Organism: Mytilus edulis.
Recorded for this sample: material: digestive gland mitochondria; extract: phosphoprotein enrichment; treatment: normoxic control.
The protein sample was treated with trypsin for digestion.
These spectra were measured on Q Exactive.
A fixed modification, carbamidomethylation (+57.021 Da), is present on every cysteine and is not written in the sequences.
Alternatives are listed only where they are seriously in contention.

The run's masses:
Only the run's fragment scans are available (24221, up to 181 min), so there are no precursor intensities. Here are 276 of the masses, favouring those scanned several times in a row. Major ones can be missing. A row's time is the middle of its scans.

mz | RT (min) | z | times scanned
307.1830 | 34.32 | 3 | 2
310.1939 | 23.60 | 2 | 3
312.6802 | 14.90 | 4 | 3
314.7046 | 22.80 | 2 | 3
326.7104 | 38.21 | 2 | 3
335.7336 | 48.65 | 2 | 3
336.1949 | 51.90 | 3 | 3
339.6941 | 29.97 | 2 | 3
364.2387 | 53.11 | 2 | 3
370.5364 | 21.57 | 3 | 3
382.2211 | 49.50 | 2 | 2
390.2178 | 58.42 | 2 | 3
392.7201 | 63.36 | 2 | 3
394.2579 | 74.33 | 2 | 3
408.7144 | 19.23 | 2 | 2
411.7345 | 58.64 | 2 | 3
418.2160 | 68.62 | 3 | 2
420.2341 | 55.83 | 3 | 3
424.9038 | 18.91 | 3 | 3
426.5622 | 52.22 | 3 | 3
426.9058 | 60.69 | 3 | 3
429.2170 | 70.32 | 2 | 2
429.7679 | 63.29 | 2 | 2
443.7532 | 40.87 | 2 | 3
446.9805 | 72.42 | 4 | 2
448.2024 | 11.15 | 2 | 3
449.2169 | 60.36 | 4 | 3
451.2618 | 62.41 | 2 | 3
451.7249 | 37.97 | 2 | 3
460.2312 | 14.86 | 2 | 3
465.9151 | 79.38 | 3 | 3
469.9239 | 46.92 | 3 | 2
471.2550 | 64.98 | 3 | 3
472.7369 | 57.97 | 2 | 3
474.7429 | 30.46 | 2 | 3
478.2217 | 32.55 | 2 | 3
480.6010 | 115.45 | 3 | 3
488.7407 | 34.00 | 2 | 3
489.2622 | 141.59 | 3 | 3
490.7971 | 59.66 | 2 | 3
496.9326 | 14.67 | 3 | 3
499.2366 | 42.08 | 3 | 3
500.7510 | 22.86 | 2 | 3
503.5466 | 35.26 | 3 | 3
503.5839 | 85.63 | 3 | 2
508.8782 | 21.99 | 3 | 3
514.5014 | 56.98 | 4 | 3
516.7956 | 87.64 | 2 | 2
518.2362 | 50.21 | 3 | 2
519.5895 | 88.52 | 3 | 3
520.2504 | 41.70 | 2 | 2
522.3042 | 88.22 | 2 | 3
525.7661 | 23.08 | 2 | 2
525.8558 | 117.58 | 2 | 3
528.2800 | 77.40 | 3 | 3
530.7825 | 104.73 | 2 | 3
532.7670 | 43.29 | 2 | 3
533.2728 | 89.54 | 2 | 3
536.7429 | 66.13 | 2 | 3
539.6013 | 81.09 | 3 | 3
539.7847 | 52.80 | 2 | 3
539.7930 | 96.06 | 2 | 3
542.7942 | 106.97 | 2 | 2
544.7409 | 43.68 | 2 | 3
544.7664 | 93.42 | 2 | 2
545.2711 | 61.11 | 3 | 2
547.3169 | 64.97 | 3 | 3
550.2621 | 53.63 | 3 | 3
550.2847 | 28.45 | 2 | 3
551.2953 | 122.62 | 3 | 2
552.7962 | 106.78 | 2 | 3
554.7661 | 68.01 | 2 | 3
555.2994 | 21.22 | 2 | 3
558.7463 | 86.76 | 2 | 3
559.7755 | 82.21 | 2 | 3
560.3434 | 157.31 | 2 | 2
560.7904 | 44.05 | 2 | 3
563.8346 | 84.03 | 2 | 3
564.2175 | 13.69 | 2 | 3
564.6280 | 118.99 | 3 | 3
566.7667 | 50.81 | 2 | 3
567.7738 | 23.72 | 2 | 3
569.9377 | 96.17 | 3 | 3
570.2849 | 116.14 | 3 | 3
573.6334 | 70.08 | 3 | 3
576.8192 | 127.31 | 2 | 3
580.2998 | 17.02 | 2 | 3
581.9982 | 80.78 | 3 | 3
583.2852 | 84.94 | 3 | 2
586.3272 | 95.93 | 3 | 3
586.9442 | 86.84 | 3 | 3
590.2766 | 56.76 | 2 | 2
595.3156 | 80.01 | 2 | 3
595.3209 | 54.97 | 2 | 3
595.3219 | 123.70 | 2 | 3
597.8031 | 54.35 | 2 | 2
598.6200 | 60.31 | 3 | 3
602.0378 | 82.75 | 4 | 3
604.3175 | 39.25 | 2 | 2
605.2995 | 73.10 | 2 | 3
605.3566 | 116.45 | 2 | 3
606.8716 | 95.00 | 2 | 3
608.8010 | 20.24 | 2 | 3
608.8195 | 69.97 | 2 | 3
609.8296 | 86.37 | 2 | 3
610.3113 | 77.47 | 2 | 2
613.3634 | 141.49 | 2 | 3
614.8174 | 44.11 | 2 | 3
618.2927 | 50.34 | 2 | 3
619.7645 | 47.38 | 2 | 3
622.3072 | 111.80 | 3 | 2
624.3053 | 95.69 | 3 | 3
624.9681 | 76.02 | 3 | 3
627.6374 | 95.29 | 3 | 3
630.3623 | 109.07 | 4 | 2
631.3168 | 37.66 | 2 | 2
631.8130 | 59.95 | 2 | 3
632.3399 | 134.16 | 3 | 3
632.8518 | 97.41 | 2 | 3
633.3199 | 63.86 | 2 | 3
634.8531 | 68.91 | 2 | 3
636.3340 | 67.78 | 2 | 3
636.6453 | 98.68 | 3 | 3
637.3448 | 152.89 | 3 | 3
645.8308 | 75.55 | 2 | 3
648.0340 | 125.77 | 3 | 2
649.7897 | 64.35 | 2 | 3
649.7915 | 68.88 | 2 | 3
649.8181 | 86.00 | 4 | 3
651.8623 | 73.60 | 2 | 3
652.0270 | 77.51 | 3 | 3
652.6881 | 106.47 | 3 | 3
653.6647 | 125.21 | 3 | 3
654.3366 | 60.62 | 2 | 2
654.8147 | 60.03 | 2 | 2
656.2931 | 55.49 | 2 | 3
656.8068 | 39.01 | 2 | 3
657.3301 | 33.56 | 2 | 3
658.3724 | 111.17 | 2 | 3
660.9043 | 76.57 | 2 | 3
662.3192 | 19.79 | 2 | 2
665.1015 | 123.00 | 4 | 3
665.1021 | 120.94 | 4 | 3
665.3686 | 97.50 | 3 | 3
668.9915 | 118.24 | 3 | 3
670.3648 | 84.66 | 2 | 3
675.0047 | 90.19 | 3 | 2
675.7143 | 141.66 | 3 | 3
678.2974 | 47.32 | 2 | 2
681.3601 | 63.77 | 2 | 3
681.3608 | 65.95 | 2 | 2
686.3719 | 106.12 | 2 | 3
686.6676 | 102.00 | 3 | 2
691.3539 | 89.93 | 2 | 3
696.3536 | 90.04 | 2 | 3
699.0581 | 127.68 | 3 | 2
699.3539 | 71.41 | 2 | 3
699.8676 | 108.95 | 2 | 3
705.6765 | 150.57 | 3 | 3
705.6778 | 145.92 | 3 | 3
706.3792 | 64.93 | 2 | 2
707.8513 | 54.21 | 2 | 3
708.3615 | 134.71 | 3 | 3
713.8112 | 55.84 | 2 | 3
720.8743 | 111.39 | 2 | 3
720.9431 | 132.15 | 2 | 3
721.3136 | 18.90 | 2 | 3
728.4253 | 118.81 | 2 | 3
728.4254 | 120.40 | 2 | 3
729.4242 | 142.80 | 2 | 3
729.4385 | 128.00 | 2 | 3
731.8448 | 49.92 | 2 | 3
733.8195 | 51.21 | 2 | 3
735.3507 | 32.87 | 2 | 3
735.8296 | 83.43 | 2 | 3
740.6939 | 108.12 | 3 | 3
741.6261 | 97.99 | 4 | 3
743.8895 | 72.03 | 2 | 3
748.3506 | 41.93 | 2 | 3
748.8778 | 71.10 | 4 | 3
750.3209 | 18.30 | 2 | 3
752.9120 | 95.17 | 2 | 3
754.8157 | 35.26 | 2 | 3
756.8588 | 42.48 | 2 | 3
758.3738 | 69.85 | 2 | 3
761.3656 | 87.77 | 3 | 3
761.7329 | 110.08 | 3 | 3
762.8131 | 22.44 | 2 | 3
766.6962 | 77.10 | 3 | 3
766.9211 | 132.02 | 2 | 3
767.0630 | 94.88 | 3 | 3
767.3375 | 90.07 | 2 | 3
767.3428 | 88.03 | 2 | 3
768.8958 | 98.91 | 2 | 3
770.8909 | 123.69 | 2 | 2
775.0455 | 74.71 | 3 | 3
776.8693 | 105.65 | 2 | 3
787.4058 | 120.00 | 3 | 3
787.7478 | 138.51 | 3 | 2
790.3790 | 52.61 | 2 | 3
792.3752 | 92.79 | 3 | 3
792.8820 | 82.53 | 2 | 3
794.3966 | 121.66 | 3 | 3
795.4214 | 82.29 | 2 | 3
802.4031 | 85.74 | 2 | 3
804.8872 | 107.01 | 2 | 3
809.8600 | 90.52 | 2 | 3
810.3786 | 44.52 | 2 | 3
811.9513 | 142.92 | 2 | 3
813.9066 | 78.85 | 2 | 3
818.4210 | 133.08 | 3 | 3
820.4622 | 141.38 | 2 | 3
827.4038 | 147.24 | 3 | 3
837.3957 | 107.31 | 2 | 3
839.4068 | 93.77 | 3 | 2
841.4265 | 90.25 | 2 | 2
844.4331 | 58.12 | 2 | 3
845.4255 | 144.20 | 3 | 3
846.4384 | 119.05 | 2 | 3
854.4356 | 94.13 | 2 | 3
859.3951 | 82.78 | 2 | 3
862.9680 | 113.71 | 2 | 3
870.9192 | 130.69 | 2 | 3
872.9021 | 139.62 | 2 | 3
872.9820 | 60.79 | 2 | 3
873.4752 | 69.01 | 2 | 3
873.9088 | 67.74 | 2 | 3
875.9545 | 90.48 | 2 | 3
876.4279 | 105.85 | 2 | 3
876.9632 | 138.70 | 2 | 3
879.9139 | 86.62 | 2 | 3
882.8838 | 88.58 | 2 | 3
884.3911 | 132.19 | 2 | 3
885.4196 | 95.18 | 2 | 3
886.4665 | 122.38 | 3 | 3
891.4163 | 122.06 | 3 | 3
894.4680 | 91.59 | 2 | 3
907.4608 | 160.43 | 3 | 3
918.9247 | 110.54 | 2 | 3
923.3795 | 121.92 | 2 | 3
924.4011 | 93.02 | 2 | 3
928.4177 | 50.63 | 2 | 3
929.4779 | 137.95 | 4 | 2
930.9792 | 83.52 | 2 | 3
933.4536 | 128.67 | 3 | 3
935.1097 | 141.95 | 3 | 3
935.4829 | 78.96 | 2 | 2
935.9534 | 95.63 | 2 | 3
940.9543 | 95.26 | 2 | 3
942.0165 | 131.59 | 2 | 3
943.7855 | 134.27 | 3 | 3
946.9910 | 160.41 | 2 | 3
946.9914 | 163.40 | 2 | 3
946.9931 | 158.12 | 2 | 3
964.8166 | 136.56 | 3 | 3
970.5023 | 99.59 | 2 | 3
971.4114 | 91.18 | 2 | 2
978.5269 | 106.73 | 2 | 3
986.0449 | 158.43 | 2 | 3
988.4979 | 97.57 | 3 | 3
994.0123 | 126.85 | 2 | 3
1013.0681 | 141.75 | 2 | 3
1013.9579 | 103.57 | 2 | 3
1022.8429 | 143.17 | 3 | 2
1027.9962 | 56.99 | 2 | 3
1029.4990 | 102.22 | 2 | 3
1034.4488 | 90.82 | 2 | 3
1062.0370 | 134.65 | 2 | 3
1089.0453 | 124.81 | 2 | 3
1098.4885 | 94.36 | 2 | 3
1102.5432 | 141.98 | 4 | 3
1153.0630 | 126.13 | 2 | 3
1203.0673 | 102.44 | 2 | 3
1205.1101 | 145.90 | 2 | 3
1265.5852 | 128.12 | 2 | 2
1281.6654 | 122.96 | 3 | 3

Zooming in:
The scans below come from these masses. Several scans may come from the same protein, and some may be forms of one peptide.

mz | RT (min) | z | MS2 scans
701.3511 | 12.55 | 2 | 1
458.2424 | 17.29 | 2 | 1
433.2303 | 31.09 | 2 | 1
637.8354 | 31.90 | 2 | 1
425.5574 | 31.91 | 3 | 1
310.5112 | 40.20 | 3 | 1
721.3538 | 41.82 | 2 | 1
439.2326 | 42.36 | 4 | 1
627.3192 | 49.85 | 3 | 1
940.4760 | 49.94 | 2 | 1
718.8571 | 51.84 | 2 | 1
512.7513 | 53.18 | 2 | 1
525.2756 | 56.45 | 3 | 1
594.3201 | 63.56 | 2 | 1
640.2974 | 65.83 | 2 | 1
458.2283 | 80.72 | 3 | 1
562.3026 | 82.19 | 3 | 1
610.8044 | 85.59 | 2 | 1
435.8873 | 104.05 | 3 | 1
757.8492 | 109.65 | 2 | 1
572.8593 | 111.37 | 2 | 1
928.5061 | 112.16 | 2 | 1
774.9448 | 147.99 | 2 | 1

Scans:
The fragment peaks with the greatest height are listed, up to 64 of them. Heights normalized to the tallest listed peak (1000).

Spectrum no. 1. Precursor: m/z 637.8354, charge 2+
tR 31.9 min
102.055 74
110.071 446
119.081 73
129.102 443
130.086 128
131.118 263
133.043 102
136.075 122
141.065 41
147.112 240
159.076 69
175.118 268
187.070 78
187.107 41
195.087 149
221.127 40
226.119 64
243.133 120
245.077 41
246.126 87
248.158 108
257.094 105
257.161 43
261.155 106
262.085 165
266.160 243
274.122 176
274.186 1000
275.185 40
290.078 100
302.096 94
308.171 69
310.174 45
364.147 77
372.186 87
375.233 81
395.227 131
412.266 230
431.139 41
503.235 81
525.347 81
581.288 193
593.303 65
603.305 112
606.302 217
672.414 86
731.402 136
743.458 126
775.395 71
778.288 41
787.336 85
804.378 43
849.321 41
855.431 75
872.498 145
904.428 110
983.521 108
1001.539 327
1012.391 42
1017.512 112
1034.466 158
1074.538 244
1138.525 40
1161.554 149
Assigned peaks: 147.112 (y1), 412.266 (y3), 525.347 (y4), 672.414 (y5), 743.458 (y6), 872.498 (y7), 1001.539 (y8), 581.288 (y9++), 274.122 (b2), 129.102 (y1-H2O), 130.086 (y1-NH3), 983.521 (y8-H2O), 246.126 (a2), 102.055 (imm E), 110.071 (imm H), 133.043 (imm C(cam))
Assignment: ICEEAFIHKK
Certainty: good

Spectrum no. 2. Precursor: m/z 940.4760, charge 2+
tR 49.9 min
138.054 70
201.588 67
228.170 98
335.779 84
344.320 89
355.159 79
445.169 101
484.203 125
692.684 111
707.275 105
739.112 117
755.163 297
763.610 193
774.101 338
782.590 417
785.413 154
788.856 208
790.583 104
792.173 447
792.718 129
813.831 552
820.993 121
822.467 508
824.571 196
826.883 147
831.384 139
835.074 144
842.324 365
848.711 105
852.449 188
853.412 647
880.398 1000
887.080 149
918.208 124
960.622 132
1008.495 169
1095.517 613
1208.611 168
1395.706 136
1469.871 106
Assigned peaks: 880.398 (y7), 1008.495 (y8), 1095.517 (y9), 1208.611 (y10), 826.883 (y13++), 228.170 (b2), 785.413 (b6), 355.159 (internal PQE), 445.169 (internal EEW), 484.203 (internal PQEE)
Assignment: VKEEWISKPQEEYSK
Certainty: good

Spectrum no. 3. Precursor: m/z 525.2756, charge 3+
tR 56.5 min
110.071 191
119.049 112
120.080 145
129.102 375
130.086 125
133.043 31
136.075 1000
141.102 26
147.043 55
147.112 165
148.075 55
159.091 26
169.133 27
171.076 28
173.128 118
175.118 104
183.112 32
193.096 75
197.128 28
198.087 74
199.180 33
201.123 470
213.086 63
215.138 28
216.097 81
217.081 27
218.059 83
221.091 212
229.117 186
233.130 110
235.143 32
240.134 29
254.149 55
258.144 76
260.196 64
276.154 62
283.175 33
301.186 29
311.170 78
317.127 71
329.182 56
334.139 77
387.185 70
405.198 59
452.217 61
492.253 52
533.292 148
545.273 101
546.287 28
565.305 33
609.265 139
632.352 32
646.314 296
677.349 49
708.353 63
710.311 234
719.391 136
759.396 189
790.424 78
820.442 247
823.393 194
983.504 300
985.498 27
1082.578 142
Assigned peaks: 147.112 (y1), 276.154 (y2), 405.198 (y3), 533.292 (y4), 632.352 (y5), 719.391 (y6), 820.442 (y7), 983.504 (y8), 1082.578 (y9), 221.091 (b2), 492.253 (b5), 129.102 (y1-H2O), 130.086 (y1-NH3), 258.144 (y2-H2O), 387.185 (y3-H2O), 193.096 (a2), 198.087 (internal GAS-H2O), 216.097 (internal GAS), 329.182 (internal GASL), 136.075 (imm Y)
Assignment: YGASLVYTSVKEEK
Certainty: firm

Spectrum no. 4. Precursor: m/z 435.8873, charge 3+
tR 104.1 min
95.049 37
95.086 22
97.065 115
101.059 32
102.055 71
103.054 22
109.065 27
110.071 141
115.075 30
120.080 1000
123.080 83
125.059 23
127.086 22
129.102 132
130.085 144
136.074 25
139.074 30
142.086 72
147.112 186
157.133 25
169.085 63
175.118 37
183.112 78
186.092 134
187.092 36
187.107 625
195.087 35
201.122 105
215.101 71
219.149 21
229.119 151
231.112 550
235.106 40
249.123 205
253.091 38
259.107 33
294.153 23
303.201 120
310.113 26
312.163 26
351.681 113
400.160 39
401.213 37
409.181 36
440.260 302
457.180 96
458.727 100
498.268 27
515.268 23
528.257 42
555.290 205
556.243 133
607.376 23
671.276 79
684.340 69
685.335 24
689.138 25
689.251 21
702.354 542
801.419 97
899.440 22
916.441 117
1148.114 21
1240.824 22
Assigned peaks: 147.112 (y1), 303.201 (y3), 440.260 (y4), 555.290 (y5), 702.354 (y6), 351.681 (y6++), 801.419 (y7), 401.213 (y7++), 916.441 (y8), 458.727 (y8++), 515.268 (y9++), 129.102 (y1-H2O), 130.085 (y1-NH3), 684.340 (y6-H2O), 685.335 (y6-NH3), 259.107 (b2-H2O), 102.055 (a1), 249.123 (a2), 187.107 (internal DV-CO), 195.087 (internal HG), 201.122 (internal LD-CO), 215.101 (internal DV), 229.119 (internal LD), 253.091 (internal DH), 294.153 (internal HGV), 310.113 (internal DHG), 400.160 (internal FDH), 409.181 (internal DHGV), 457.180 (internal FDHG), 110.071 (imm H), 120.080 (imm F)
Assignment: EFLDVFDHGVK
Certainty: firm

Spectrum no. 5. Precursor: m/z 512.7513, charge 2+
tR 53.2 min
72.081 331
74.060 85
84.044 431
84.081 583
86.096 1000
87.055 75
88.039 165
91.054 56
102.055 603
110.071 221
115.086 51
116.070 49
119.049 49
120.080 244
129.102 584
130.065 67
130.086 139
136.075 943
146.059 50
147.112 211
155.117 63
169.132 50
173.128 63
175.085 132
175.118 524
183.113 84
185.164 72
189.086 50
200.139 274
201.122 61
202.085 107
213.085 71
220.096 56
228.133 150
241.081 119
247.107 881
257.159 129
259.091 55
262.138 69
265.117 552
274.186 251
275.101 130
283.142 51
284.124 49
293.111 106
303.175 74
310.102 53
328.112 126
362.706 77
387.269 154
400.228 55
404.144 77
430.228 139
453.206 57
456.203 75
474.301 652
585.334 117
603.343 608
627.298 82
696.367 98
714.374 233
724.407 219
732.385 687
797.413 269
Assigned peaks: 175.118 (y1), 274.186 (y2), 387.269 (y3), 474.301 (y4), 603.343 (y5), 732.385 (y6), 293.111 (b2), 257.159 (y2-NH3), 585.334 (y5-H2O), 714.374 (y6-H2O), 275.101 (b2-H2O), 404.144 (b3-H2O), 102.055 (a1), 265.117 (a2), 173.128 (internal SL-CO), 183.113 (internal SL-H2O), 201.122 (internal SL), 241.081 (internal EE-H2O), 259.091 (internal EE), 72.081 (imm V), 84.044 (imm E-H2O), 86.096 (imm L/I), 136.075 (imm Y)
Assignment: EYEESLVR
Certainty: firm

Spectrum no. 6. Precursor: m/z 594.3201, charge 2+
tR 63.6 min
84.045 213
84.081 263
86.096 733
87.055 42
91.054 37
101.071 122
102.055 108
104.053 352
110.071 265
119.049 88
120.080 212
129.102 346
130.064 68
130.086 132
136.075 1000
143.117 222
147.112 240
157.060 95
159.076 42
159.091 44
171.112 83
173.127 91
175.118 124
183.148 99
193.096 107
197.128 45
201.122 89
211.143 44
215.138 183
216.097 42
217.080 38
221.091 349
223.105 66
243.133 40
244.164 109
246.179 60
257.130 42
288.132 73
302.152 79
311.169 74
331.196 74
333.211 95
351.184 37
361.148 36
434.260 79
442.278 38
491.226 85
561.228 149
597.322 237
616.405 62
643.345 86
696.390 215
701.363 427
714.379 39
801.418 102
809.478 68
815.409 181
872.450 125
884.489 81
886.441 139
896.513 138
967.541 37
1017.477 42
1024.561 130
Relative to scan 3, the neutral mass is about 386.18 Da lighter. The peaks in common include that scan's b2 and y1. Shifted by that mass: scan 3's y5 to 246.179 (y2 here), y6 to 333.211 (y3 here), y7 to 434.260 (y4 here), y8 to 597.322 (y5 here), y9 to 696.390 (y6 here).
Assigned peaks: 147.112 (y1), 246.179 (y2), 333.211 (y3), 434.260 (y4), 597.322 (y5), 696.390 (y6), 809.478 (y7), 896.513 (y8), 967.541 (y9), 1024.561 (y10), 221.091 (b2), 129.102 (y1-H2O), 130.086 (y1-NH3), 361.148 (b4-H2O), 193.096 (a2), 216.097 (internal GAS), 84.081 (imm K-NH3), 86.096 (imm L/I), 136.075 (imm Y)
Assignment: YGASLVYTSVK
Certainty: firm
Probably mixed in: GIMANPICSPK/2 at m/z 594.30, with 171.112 (b2), 244.164 (y2), 302.152 (b3), 331.196 (y3), 491.226 (y4), 701.363 (y6), 815.409 (y7), 886.441 (y8), 1017.477 (y9)

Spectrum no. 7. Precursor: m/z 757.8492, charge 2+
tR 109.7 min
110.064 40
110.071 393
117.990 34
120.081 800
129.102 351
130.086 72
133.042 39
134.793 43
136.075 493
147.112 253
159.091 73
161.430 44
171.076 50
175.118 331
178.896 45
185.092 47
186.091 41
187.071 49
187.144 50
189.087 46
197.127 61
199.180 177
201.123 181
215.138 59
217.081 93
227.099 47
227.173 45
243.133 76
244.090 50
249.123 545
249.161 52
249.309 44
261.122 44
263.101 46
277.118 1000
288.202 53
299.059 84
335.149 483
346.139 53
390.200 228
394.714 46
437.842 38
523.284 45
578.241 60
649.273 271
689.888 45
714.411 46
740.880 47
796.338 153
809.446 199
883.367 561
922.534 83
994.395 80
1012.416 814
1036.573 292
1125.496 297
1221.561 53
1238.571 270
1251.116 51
Assigned peaks: 175.118 (y1), 335.149 (y2), 578.241 (y4), 649.273 (y5), 796.338 (y6), 883.367 (y7), 1012.416 (y8), 1125.496 (y9), 1238.571 (y10), 277.118 (b2), 390.200 (b3), 994.395 (y8-H2O), 1221.561 (y10-NH3), 249.123 (a2), 189.087 (internal ES-CO), 199.180 (internal LI-CO), 215.138 (internal EL-CO), 217.081 (internal ES), 227.173 (internal LI), 243.133 (internal EL), 244.090 (internal QD), 120.081 (imm F), 133.042 (imm C(cam))
Assignment: FELIESFAQDCR
Certainty: firm

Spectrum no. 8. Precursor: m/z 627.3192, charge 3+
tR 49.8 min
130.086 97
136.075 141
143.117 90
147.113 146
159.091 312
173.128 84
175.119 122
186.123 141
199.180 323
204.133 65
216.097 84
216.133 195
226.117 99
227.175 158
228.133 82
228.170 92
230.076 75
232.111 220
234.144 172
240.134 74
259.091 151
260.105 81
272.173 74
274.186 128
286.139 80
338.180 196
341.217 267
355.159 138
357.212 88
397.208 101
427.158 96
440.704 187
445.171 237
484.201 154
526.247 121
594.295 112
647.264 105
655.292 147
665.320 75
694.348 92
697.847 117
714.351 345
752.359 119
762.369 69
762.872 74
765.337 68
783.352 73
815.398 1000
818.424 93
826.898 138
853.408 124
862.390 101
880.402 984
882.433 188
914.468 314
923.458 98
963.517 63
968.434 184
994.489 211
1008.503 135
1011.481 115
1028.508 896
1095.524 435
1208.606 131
The same neutral mass as scan 2, at another charge and at about the same time. The peaks in common include that scan's b2, y7, y8, y9, y10 and y13++.
Assigned peaks: 147.113 (y1), 234.144 (y2), 397.208 (y3), 526.247 (y4), 655.292 (y5), 783.352 (y6), 880.402 (y7), 440.704 (y7++), 1008.503 (y8), 1095.524 (y9), 1208.606 (y10), 697.847 (y11++), 762.369 (y12++), 826.898 (y13++), 594.295 (y14+++), 228.170 (b2), 357.212 (b3), 130.086 (y1-NH3), 216.133 (y2-H2O), 765.337 (y6-H2O), 862.390 (y7-H2O), 882.433 (y14-NH3++), 815.398 (b13-NH3++), 226.117 (internal PQ), 259.091 (internal EE), 355.159 (internal PQE), 427.158 (internal EEW-H2O), 445.171 (internal EEW), 484.201 (internal PQEE), 647.264 (internal PQEEY), 136.075 (imm Y), 159.091 (imm W), 762.872 (y12++ M+1)
Assignment: VKEEWISKPQEEYSK
Certainty: firm
Probably mixed in: IINVTSSLHDR/2 at m/z 627.84, with 175.119 (y1), 227.175 (b2), 341.217 (b3), 714.351 (y6), 914.468 (y8), 1028.508 (y9)

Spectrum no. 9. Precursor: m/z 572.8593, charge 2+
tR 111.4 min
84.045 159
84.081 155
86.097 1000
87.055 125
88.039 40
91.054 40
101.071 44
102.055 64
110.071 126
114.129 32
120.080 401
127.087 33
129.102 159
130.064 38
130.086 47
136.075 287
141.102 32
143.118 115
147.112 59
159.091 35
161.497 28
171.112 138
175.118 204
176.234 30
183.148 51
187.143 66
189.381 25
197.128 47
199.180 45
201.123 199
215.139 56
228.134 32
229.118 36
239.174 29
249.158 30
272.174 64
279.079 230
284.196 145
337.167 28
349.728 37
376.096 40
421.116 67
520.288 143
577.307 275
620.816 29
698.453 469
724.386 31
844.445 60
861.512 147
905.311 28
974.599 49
Assigned peaks: 175.118 (y1), 698.453 (y6), 349.728 (y6++), 861.512 (y7), 974.599 (y8), 171.112 (b2), 284.196 (b3), 143.118 (a2), 187.143 (internal LT-CO), 197.128 (internal LT-H2O), 215.139 (internal LT), 86.097 (imm L/I), 136.075 (imm Y)
Assignment: GLLYPLTLVR
Certainty: tentative

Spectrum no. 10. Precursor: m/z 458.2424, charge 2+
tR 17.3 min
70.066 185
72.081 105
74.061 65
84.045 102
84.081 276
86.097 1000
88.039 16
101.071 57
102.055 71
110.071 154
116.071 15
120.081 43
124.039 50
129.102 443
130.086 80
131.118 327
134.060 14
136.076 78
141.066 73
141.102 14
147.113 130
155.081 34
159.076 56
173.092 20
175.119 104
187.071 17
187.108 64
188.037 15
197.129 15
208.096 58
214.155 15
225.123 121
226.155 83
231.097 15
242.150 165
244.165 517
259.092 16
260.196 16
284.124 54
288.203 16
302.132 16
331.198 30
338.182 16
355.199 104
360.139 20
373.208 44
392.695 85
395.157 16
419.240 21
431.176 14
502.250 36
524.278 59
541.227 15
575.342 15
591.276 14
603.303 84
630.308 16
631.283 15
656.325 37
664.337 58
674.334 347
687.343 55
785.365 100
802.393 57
Assigned peaks: 147.113 (y1), 244.165 (y2), 373.208 (y3), 502.250 (y4), 603.303 (y5), 674.334 (y6), 802.393 (y7), 242.150 (b2), 129.102 (y1-H2O), 130.086 (y1-NH3), 226.155 (y2-H2O), 355.199 (y3-H2O), 656.325 (y6-H2O), 785.365 (y7-NH3), 392.695 (y7-H2O++), 225.123 (b2-NH3), 214.155 (a2), 155.081 (internal AT-H2O), 173.092 (internal AT), 231.097 (internal TE), 259.092 (internal EE), 284.124 (internal ATE-H2O), 302.132 (internal ATE), 360.139 (internal TEE), 431.176 (internal ATEE), 70.066 (imm P), 74.061 (imm T), 84.045 (imm E-H2O), 84.081 (imm K-NH3), 86.097 (imm L/I), 101.071 (imm Q), 102.055 (imm E)
Assignment: LQATEEPK
Certainty: firm

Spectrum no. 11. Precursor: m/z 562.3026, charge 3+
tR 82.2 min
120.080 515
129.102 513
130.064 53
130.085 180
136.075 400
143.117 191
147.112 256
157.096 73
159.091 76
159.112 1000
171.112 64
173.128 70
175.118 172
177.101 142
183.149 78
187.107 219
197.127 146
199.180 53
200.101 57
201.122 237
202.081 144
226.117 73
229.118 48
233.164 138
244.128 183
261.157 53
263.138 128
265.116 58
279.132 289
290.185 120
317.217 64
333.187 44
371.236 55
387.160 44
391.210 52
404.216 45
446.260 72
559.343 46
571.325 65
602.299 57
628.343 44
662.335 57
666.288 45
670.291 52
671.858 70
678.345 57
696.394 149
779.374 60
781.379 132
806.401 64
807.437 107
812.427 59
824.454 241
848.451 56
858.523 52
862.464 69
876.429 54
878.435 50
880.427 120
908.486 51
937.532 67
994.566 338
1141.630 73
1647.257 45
Assigned peaks: 147.112 (y1), 317.217 (y3), 159.112 (y3++), 446.260 (y4), 559.343 (y5), 696.394 (y6), 824.454 (y7), 937.532 (y8), 994.566 (y9), 1141.630 (y10), 571.325 (y10++), 628.343 (y11++), 671.858 (y12++), 187.107 (b2), 244.128 (b3), 129.102 (y1-H2O), 130.085 (y1-NH3), 807.437 (y7-NH3), 404.216 (y7-NH3++), 226.117 (b3-H2O), 143.117 (internal GI-CO), 157.096 (internal VG), 171.112 (internal GI), 202.081 (internal SN), 120.080 (imm F)
Assignment: SVGVSNFGIQHLEGIK
Certainty: firm

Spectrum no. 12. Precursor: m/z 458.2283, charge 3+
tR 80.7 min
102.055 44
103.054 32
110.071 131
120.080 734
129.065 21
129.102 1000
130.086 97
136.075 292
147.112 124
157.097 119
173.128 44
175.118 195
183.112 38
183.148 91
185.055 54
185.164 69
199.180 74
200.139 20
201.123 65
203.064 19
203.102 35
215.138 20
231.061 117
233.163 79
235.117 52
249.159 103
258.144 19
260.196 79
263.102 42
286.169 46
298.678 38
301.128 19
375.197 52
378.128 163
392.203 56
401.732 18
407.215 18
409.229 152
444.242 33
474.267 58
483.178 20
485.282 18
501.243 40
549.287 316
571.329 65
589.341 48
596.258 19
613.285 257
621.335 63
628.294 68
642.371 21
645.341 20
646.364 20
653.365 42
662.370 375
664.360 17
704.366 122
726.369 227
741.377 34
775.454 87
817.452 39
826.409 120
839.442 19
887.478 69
Assigned peaks: 175.118 (y1), 409.229 (y3), 613.285 (y5), 726.369 (y6), 157.097 (b2), 392.203 (y3-NH3), 549.287 (y5-CH4SO), 596.258 (y5-NH3), 662.370 (y6-CH4SO), 775.454 (y7-CH4SO), 129.102 (a2), 203.064 (internal DD-CO), 231.061 (internal DD), 235.117 (internal PH), 263.102 (internal DF), 378.128 (internal DDF), 110.071 (imm H), 120.080 (imm F)
Assignment: GVDDFIIGM(+15.99)PHR
Certainty: firm

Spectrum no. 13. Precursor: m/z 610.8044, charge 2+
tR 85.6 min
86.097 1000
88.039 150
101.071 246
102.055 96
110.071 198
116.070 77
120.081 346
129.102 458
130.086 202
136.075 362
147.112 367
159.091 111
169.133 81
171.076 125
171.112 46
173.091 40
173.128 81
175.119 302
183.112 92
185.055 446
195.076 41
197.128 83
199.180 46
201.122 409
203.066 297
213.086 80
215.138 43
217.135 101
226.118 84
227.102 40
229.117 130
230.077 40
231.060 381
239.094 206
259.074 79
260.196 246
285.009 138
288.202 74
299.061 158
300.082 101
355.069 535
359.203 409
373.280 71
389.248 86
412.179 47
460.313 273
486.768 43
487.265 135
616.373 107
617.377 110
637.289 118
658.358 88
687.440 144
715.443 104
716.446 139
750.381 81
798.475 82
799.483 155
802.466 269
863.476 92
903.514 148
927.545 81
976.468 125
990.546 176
Assigned peaks: 147.112 (y1), 260.196 (y2), 373.280 (y3), 460.313 (y4), 687.440 (y6), 802.466 (y7), 903.514 (y8), 990.546 (y9), 231.060 (b2), 129.102 (y1-H2O), 130.086 (y1-NH3), 486.768 (y9-H2O++), 487.265 (y9-NH3++), 300.082 (b3-H2O), 88.039 (a1), 203.066 (a2), 86.097 (imm L/I)
Assignment: DDSTDNISILK
Certainty: firm

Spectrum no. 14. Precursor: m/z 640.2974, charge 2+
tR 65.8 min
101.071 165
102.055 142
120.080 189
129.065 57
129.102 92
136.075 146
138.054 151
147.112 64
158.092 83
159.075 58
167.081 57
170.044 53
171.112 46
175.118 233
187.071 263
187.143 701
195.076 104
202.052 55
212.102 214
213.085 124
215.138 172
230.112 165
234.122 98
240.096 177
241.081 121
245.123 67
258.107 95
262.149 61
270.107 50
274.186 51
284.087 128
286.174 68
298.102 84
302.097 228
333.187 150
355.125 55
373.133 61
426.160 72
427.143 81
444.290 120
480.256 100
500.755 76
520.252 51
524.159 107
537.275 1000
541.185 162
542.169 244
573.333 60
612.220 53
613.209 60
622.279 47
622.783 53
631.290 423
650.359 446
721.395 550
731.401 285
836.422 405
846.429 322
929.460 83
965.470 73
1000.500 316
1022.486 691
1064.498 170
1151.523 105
Assigned peaks: 175.118 (y1), 262.149 (y2), 333.187 (y3), 480.256 (y4), 537.275 (y5), 650.359 (y6), 721.395 (y7), 836.422 (y8), 965.470 (y9), 1022.486 (y10), 1151.523 (y11), 258.107 (b2), 158.092 (y1-NH3), 245.123 (y2-NH3), 520.252 (y5-NH3), 240.096 (b2-H2O), 241.081 (b2-NH3), 298.102 (b3-NH3), 426.160 (b4-H2O), 427.143 (b4-NH3), 541.185 (b5-H2O), 542.169 (b5-NH3), 612.220 (b6-H2O), 613.209 (b6-NH3), 101.071 (a1), 230.112 (a2), 631.290 (parent-H2O++), 159.075 (internal AS), 171.112 (internal IG), 187.071 (internal EG), 284.087 (internal GED-H2O), 302.097 (internal GED), 373.133 (internal GEDA), 102.055 (imm E), 120.080 (imm F)
Assignment: QEGEDAIGFASR
Certainty: firm

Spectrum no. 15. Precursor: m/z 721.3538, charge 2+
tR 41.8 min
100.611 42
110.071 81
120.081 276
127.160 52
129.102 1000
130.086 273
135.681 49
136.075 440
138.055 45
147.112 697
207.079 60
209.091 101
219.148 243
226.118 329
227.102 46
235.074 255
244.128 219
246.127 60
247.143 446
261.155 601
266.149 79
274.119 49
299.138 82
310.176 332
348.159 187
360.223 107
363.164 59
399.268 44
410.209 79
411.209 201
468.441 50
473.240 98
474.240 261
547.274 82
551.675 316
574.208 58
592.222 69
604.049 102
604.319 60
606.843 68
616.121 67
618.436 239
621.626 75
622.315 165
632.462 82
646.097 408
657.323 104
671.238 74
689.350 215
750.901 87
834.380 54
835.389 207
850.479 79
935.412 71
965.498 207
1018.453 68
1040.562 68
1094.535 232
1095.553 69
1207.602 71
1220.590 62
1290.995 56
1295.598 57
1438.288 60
Assigned peaks: 147.112 (y1), 261.155 (y2), 360.223 (y3), 850.479 (y7), 965.498 (y8), 1094.535 (y9), 604.319 (y10++), 235.074 (b2), 348.159 (b3), 592.222 (b5), 935.412 (b8), 1295.598 (b11), 129.102 (y1-H2O), 130.086 (y1-NH3), 244.128 (y2-NH3), 207.079 (a2), 689.350 (parent-CH4SO++), 363.164 (internal NTF), 120.081 (imm F)
Assignment: M(+15.99)SLEDKNTFVNK
Certainty: firm

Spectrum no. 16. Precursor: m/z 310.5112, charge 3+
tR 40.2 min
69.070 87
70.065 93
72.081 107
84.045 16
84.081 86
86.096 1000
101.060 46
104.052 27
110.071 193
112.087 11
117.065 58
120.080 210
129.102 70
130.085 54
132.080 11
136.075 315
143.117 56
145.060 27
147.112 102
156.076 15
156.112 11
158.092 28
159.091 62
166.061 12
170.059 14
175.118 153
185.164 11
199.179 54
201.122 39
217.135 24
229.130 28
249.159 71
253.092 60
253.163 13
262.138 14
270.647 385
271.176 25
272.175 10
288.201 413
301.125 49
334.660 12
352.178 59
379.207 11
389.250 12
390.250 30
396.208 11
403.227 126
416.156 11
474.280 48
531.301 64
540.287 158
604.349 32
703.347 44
Assigned peaks: 175.118 (y1), 288.201 (y2), 403.227 (y3), 540.287 (y4), 270.647 (y4++), 703.347 (y5), 352.178 (y5++), 158.092 (y1-NH3), 271.176 (y2-NH3), 199.179 (a2), 253.092 (internal HD), 301.125 (internal YH), 416.156 (internal YHD), 86.096 (imm L/I), 110.071 (imm H), 112.087 (imm R-NH3), 136.075 (imm Y)
Assignment: ILYHDLR
Certainty: firm

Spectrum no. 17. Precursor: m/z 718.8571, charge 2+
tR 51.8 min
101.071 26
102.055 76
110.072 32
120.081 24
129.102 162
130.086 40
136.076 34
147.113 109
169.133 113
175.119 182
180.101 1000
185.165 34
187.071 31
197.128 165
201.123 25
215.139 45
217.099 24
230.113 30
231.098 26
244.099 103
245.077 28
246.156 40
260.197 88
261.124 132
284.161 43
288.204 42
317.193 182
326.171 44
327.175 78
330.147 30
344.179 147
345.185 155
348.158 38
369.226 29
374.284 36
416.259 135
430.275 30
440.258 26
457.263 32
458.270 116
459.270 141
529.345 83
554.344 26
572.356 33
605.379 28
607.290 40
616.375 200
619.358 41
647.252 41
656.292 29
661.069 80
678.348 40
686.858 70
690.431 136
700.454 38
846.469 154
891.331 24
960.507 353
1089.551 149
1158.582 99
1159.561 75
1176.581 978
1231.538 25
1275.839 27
Assigned peaks: 175.119 (y1), 246.156 (y2), 317.193 (y3), 416.259 (y4), 529.345 (y5), 616.375 (y6), 846.469 (y8), 960.507 (y9), 1089.551 (y10), 1176.581 (y11), 261.124 (b2), 348.158 (b3), 1158.582 (y11-H2O), 1159.561 (y11-NH3), 197.128 (b2-CH4SO), 284.161 (b3-CH4SO), 330.147 (b3-H2O), 891.331 (b8-NH3), 686.858 (parent-CH4SO++), 201.123 (internal SL), 231.098 (internal ET), 102.055 (imm E)
Assignment: LM(+15.99)SENETSLVAAR
Certainty: firm

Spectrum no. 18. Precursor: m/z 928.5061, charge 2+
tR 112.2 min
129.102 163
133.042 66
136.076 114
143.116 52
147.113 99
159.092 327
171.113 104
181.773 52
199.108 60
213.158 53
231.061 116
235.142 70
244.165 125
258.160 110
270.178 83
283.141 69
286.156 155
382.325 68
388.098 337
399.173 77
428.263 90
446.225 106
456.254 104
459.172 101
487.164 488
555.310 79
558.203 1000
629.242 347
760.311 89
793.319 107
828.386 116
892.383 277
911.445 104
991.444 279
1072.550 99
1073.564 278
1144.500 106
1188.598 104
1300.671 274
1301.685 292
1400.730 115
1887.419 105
Assigned peaks: 147.113 (y1), 1072.550 (y10), 1300.671 (y12), 171.113 (b2), 270.178 (b3), 456.254 (b4), 129.102 (y1-H2O), 143.116 (a2), 428.263 (a4), 159.092 (imm W), 1301.685 (y12 M+1)
Assignment: LGVWVLDGDTTHTSLLK selected as M+1
Certainty: good

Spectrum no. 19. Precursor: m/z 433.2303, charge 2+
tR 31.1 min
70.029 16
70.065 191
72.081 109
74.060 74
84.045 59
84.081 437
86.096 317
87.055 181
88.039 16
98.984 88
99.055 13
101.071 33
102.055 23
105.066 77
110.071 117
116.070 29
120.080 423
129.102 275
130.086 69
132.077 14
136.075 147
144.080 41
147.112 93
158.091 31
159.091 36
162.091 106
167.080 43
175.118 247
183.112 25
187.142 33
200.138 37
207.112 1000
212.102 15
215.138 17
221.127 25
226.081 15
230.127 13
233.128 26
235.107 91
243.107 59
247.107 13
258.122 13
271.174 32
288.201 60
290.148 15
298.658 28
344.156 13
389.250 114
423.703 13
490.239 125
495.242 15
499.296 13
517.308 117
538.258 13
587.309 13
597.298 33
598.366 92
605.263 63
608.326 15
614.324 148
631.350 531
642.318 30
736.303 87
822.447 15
Assigned peaks: 175.118 (y1), 288.201 (y2), 389.250 (y3), 517.308 (y4), 631.350 (y5), 235.107 (b2), 158.091 (y1-NH3), 271.174 (y2-NH3), 499.296 (y4-H2O), 614.324 (y5-NH3), 207.112 (a2), 187.142 (internal TL-CO), 215.138 (internal TL), 243.107 (internal NQ), 344.156 (internal NQT), 74.060 (imm T), 84.045 (imm Q-NH3), 86.096 (imm L/I), 87.055 (imm N), 101.071 (imm Q), 120.080 (imm F)
Assignment: SFNQTLR
Certainty: firm

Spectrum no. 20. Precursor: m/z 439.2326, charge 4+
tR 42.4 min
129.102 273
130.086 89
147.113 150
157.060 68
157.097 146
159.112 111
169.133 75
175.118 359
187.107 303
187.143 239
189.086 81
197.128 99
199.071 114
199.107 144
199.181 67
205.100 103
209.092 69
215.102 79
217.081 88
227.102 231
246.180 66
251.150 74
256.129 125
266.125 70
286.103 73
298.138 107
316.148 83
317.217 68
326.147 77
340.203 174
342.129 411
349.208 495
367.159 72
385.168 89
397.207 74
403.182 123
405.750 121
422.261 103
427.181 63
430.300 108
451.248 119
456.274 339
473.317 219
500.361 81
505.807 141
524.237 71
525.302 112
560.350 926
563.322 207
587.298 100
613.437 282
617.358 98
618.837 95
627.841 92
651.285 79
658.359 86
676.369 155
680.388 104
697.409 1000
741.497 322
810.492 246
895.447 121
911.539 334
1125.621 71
Assigned peaks: 175.118 (y1), 473.317 (y4), 560.350 (y5), 697.409 (y6), 349.208 (y6++), 810.492 (y7), 405.750 (y7++), 911.539 (y8), 456.274 (y8++), 505.807 (y9++), 563.322 (y10++), 627.841 (y11++), 676.369 (y12++), 451.248 (y12+++), 187.107 (b2), 403.182 (b4), 680.388 (y6-NH3), 340.203 (y6-H2O++), 618.837 (y11-H2O++), 256.129 (b3-H2O), 385.168 (b4-H2O), 159.112 (a2), 189.086 (internal SE-CO), 199.071 (internal SE-H2O), 199.107 (internal EP-CO), 209.092 (internal EP-H2O), 215.102 (internal DV), 217.081 (internal SE), 227.102 (internal EP), 251.150 (internal IH), 298.138 (internal DVT-H2O), 316.148 (internal DVT), 342.129 (internal PED)
Assignment: VSSEPEDVTIHSGLKR
Certainty: firm

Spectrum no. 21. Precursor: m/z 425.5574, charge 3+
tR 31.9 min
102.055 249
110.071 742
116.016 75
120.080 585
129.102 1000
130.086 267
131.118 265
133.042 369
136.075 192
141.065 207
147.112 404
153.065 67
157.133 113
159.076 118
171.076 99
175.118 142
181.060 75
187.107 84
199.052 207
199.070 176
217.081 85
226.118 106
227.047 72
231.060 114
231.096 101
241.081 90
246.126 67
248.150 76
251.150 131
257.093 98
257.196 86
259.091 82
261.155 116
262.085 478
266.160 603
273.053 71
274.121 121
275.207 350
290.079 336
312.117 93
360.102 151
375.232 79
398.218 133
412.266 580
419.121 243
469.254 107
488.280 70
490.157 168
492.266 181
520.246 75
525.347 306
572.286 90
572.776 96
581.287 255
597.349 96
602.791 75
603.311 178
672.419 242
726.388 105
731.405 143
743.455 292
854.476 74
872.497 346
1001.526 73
Same neutral mass as scan 1, in a different charge state and at about the same time. The peaks in common include that scan's b2, y1, y3, y4, y5, y6, y7 and y9++.
Assigned peaks: 147.112 (y1), 275.207 (y2), 412.266 (y3), 525.347 (y4), 672.419 (y5), 743.455 (y6), 872.497 (y7), 581.287 (y9++), 274.121 (b2), 129.102 (y1-H2O), 130.086 (y1-NH3), 257.196 (y2-H2O), 492.266 (y8-H2O++), 572.286 (y9-H2O++), 572.776 (y9-NH3++), 246.126 (a2), 398.218 (internal FIH), 419.121 (internal CEE), 469.254 (internal AFIH), 490.157 (internal CEEA), 102.055 (imm E), 110.071 (imm H), 120.080 (imm F), 133.042 (imm C(cam))
Assignment: ICEEAFIHKK
Certainty: firm

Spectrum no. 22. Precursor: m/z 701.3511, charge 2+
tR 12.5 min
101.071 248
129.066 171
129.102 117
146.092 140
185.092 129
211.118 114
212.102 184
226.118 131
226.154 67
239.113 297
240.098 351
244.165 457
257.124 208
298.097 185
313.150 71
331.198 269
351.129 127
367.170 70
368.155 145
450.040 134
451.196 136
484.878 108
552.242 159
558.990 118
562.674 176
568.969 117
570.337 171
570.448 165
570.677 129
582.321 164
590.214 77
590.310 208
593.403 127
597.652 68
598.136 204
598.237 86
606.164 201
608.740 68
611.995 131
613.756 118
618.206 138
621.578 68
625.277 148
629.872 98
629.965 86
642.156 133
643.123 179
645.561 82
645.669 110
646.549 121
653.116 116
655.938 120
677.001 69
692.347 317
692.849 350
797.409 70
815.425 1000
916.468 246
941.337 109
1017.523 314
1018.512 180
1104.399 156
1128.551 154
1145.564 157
Assigned peaks: 244.165 (y2), 331.198 (y3), 590.310 (y6), 815.425 (y8), 916.468 (y9), 1017.523 (y10), 1145.564 (y11), 257.124 (b2), 129.102 (y1-H2O), 226.154 (y2-H2O), 797.409 (y8-H2O), 1128.551 (y11-NH3), 239.113 (b2-H2O), 240.098 (b2-NH3), 367.170 (b3-H2O), 368.155 (b3-NH3), 101.071 (a1), 692.347 (parent-H2O++), 692.849 (parent-NH3++), 185.092 (internal SP), 226.118 (internal PQ), 313.150 (internal PQS)
Assignment: QQQTTPQSTASPK
Certainty: firm

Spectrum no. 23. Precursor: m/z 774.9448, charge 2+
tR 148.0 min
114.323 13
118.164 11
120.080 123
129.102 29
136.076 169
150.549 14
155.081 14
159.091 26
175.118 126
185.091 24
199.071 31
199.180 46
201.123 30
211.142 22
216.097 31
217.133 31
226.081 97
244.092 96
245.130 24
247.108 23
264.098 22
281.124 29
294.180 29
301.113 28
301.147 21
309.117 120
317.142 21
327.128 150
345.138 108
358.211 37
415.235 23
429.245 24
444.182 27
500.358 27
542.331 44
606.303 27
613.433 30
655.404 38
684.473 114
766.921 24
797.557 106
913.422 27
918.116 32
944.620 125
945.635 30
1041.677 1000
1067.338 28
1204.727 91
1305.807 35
Assigned peaks: 175.118 (y1), 500.358 (y4), 613.433 (y5), 684.473 (y6), 797.557 (y7), 944.620 (y8), 1041.677 (y9), 1204.727 (y10), 244.092 (b2), 345.138 (b3), 226.081 (b2-H2O), 327.128 (b3-H2O), 216.097 (a2), 317.142 (a3), 358.211 (internal PFL), 429.245 (internal PFLA), 542.331 (internal PFLAL), 120.080 (imm F), 136.076 (imm Y)
Assignment: ENTYPFLALIVLR
Certainty: firm

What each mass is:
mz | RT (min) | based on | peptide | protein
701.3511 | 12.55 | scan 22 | QQQTTPQSTASPK | Dynein light intermediate chain (A0A8S3RSU2)
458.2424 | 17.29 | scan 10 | LQATEEPK | Dynein light intermediate chain (A0A8S3RSU2)
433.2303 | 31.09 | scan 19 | SFNQTLR | FAF2 (A0A8S3UX99)
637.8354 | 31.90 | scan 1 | ICEEAFIHKK | oxoglutarate dehydrogenase (succinyl-transferring) (A0A8S3TLU8)
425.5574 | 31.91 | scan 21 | ICEEAFIHKK | oxoglutarate dehydrogenase (succinyl-transferring) (A0A8S3TLU8)
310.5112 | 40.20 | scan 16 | ILYHDLR | Pentatricopeptide repeat-containing protein (A0A8S3QDA2)
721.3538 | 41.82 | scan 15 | M(+15.99)SLEDKNTFVNK | Dystroglycan 1 (A0A8S3T149)
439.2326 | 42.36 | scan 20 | VSSEPEDVTIHSGLKR | oxoglutarate dehydrogenase (succinyl-transferring) (A0A8S3TLU8)
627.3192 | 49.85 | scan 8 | VKEEWISKPQEEYSK | GPAT3_4 (A0A8S3PYT2)
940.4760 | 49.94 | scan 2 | VKEEWISKPQEEYSK | GPAT3_4 (A0A8S3PYT2)
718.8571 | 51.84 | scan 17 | LM(+15.99)SENETSLVAAR | FAF2 (A0A8S3UX99)
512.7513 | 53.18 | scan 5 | EYEESLVR | Dynein light intermediate chain (A0A8S3RSU2)
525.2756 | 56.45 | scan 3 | YGASLVYTSVKEEK | Dynein light intermediate chain (A0A8S3RSU2)
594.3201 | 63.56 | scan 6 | YGASLVYTSVK | Dynein light intermediate chain (A0A8S3RSU2)
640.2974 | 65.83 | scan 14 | QEGEDAIGFASR | GPAT3_4 (A0A8S3PYT2)
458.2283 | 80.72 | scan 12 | GVDDFIIGM(+15.99)PHR | oxoglutarate dehydrogenase (succinyl-transferring) (A0A8S3TLU8)
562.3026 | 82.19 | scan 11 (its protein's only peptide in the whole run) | SVGVSNFGIQHLEGIK | NADP-dependent oxidoreductase domain-containing protein (A0A8S3U6I8) (rests on one peptide)
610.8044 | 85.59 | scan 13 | DDSTDNISILK | Dystroglycan 1 (A0A8S3T149)
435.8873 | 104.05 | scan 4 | EFLDVFDHGVK | Crustacean calcium-binding protein 23,Calcyphosin,Calcyphosin-like protein (A0A8S3RAP9)
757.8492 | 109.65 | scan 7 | FELIESFAQDCR | Pentatricopeptide repeat-containing protein (A0A8S3QDA2)
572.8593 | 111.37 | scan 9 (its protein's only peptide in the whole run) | GLLYPLTLVR (uncertain) | SLC25A44 (A0A8S3RDV9), if the peptide is right (rests on one peptide)
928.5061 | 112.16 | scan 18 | LGVWVLDGDTTHTSLLK selected as M+1 | Dynein light intermediate chain (A0A8S3RSU2)
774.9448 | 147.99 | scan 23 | ENTYPFLALIVLR | FAF2 (A0A8S3UX99)

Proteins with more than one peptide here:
- Scans 1, 12, 20 and 21: 3 peptides of oxoglutarate dehydrogenase (succinyl-transferring) (MEDL_47223, A0A8S3TLU8). These scans cover residues 55-66, 319-328 and 375-390 of its 774 residues.
- Scans 2, 8 and 14: 2 peptides of GPAT3_4 (MEDL_2351, A0A8S3PYT2). These scans cover residues 393-404 and 429-443 of its 448 residues.
- Scans 3, 5, 6, 10, 18 and 22: 6 peptides of Dynein light intermediate chain (MEDL_25344, A0A8S3RSU2). These scans cover residues 65-72, 95-111, 163-170, 262-275 and 396-408 of its 485 residues.
- Scans 7 and 16: 2 peptides of Pentatricopeptide repeat-containing protein (MEDL_7014, A0A8S3QDA2). These scans cover residues 228-234 and 258-269 of its 428 residues.
- Scans 13 and 15: 2 peptides of Dystroglycan 1 (MEDL_35925, A0A8S3T149). These scans cover residues 603-613 and 759-770 of its 869 residues.
- Scans 17, 19 and 23: 3 peptides of FAF2 (MEDL_60695, A0A8S3UX99). These scans cover residues 228-240, 266-278 and 285-291 of its 445 residues.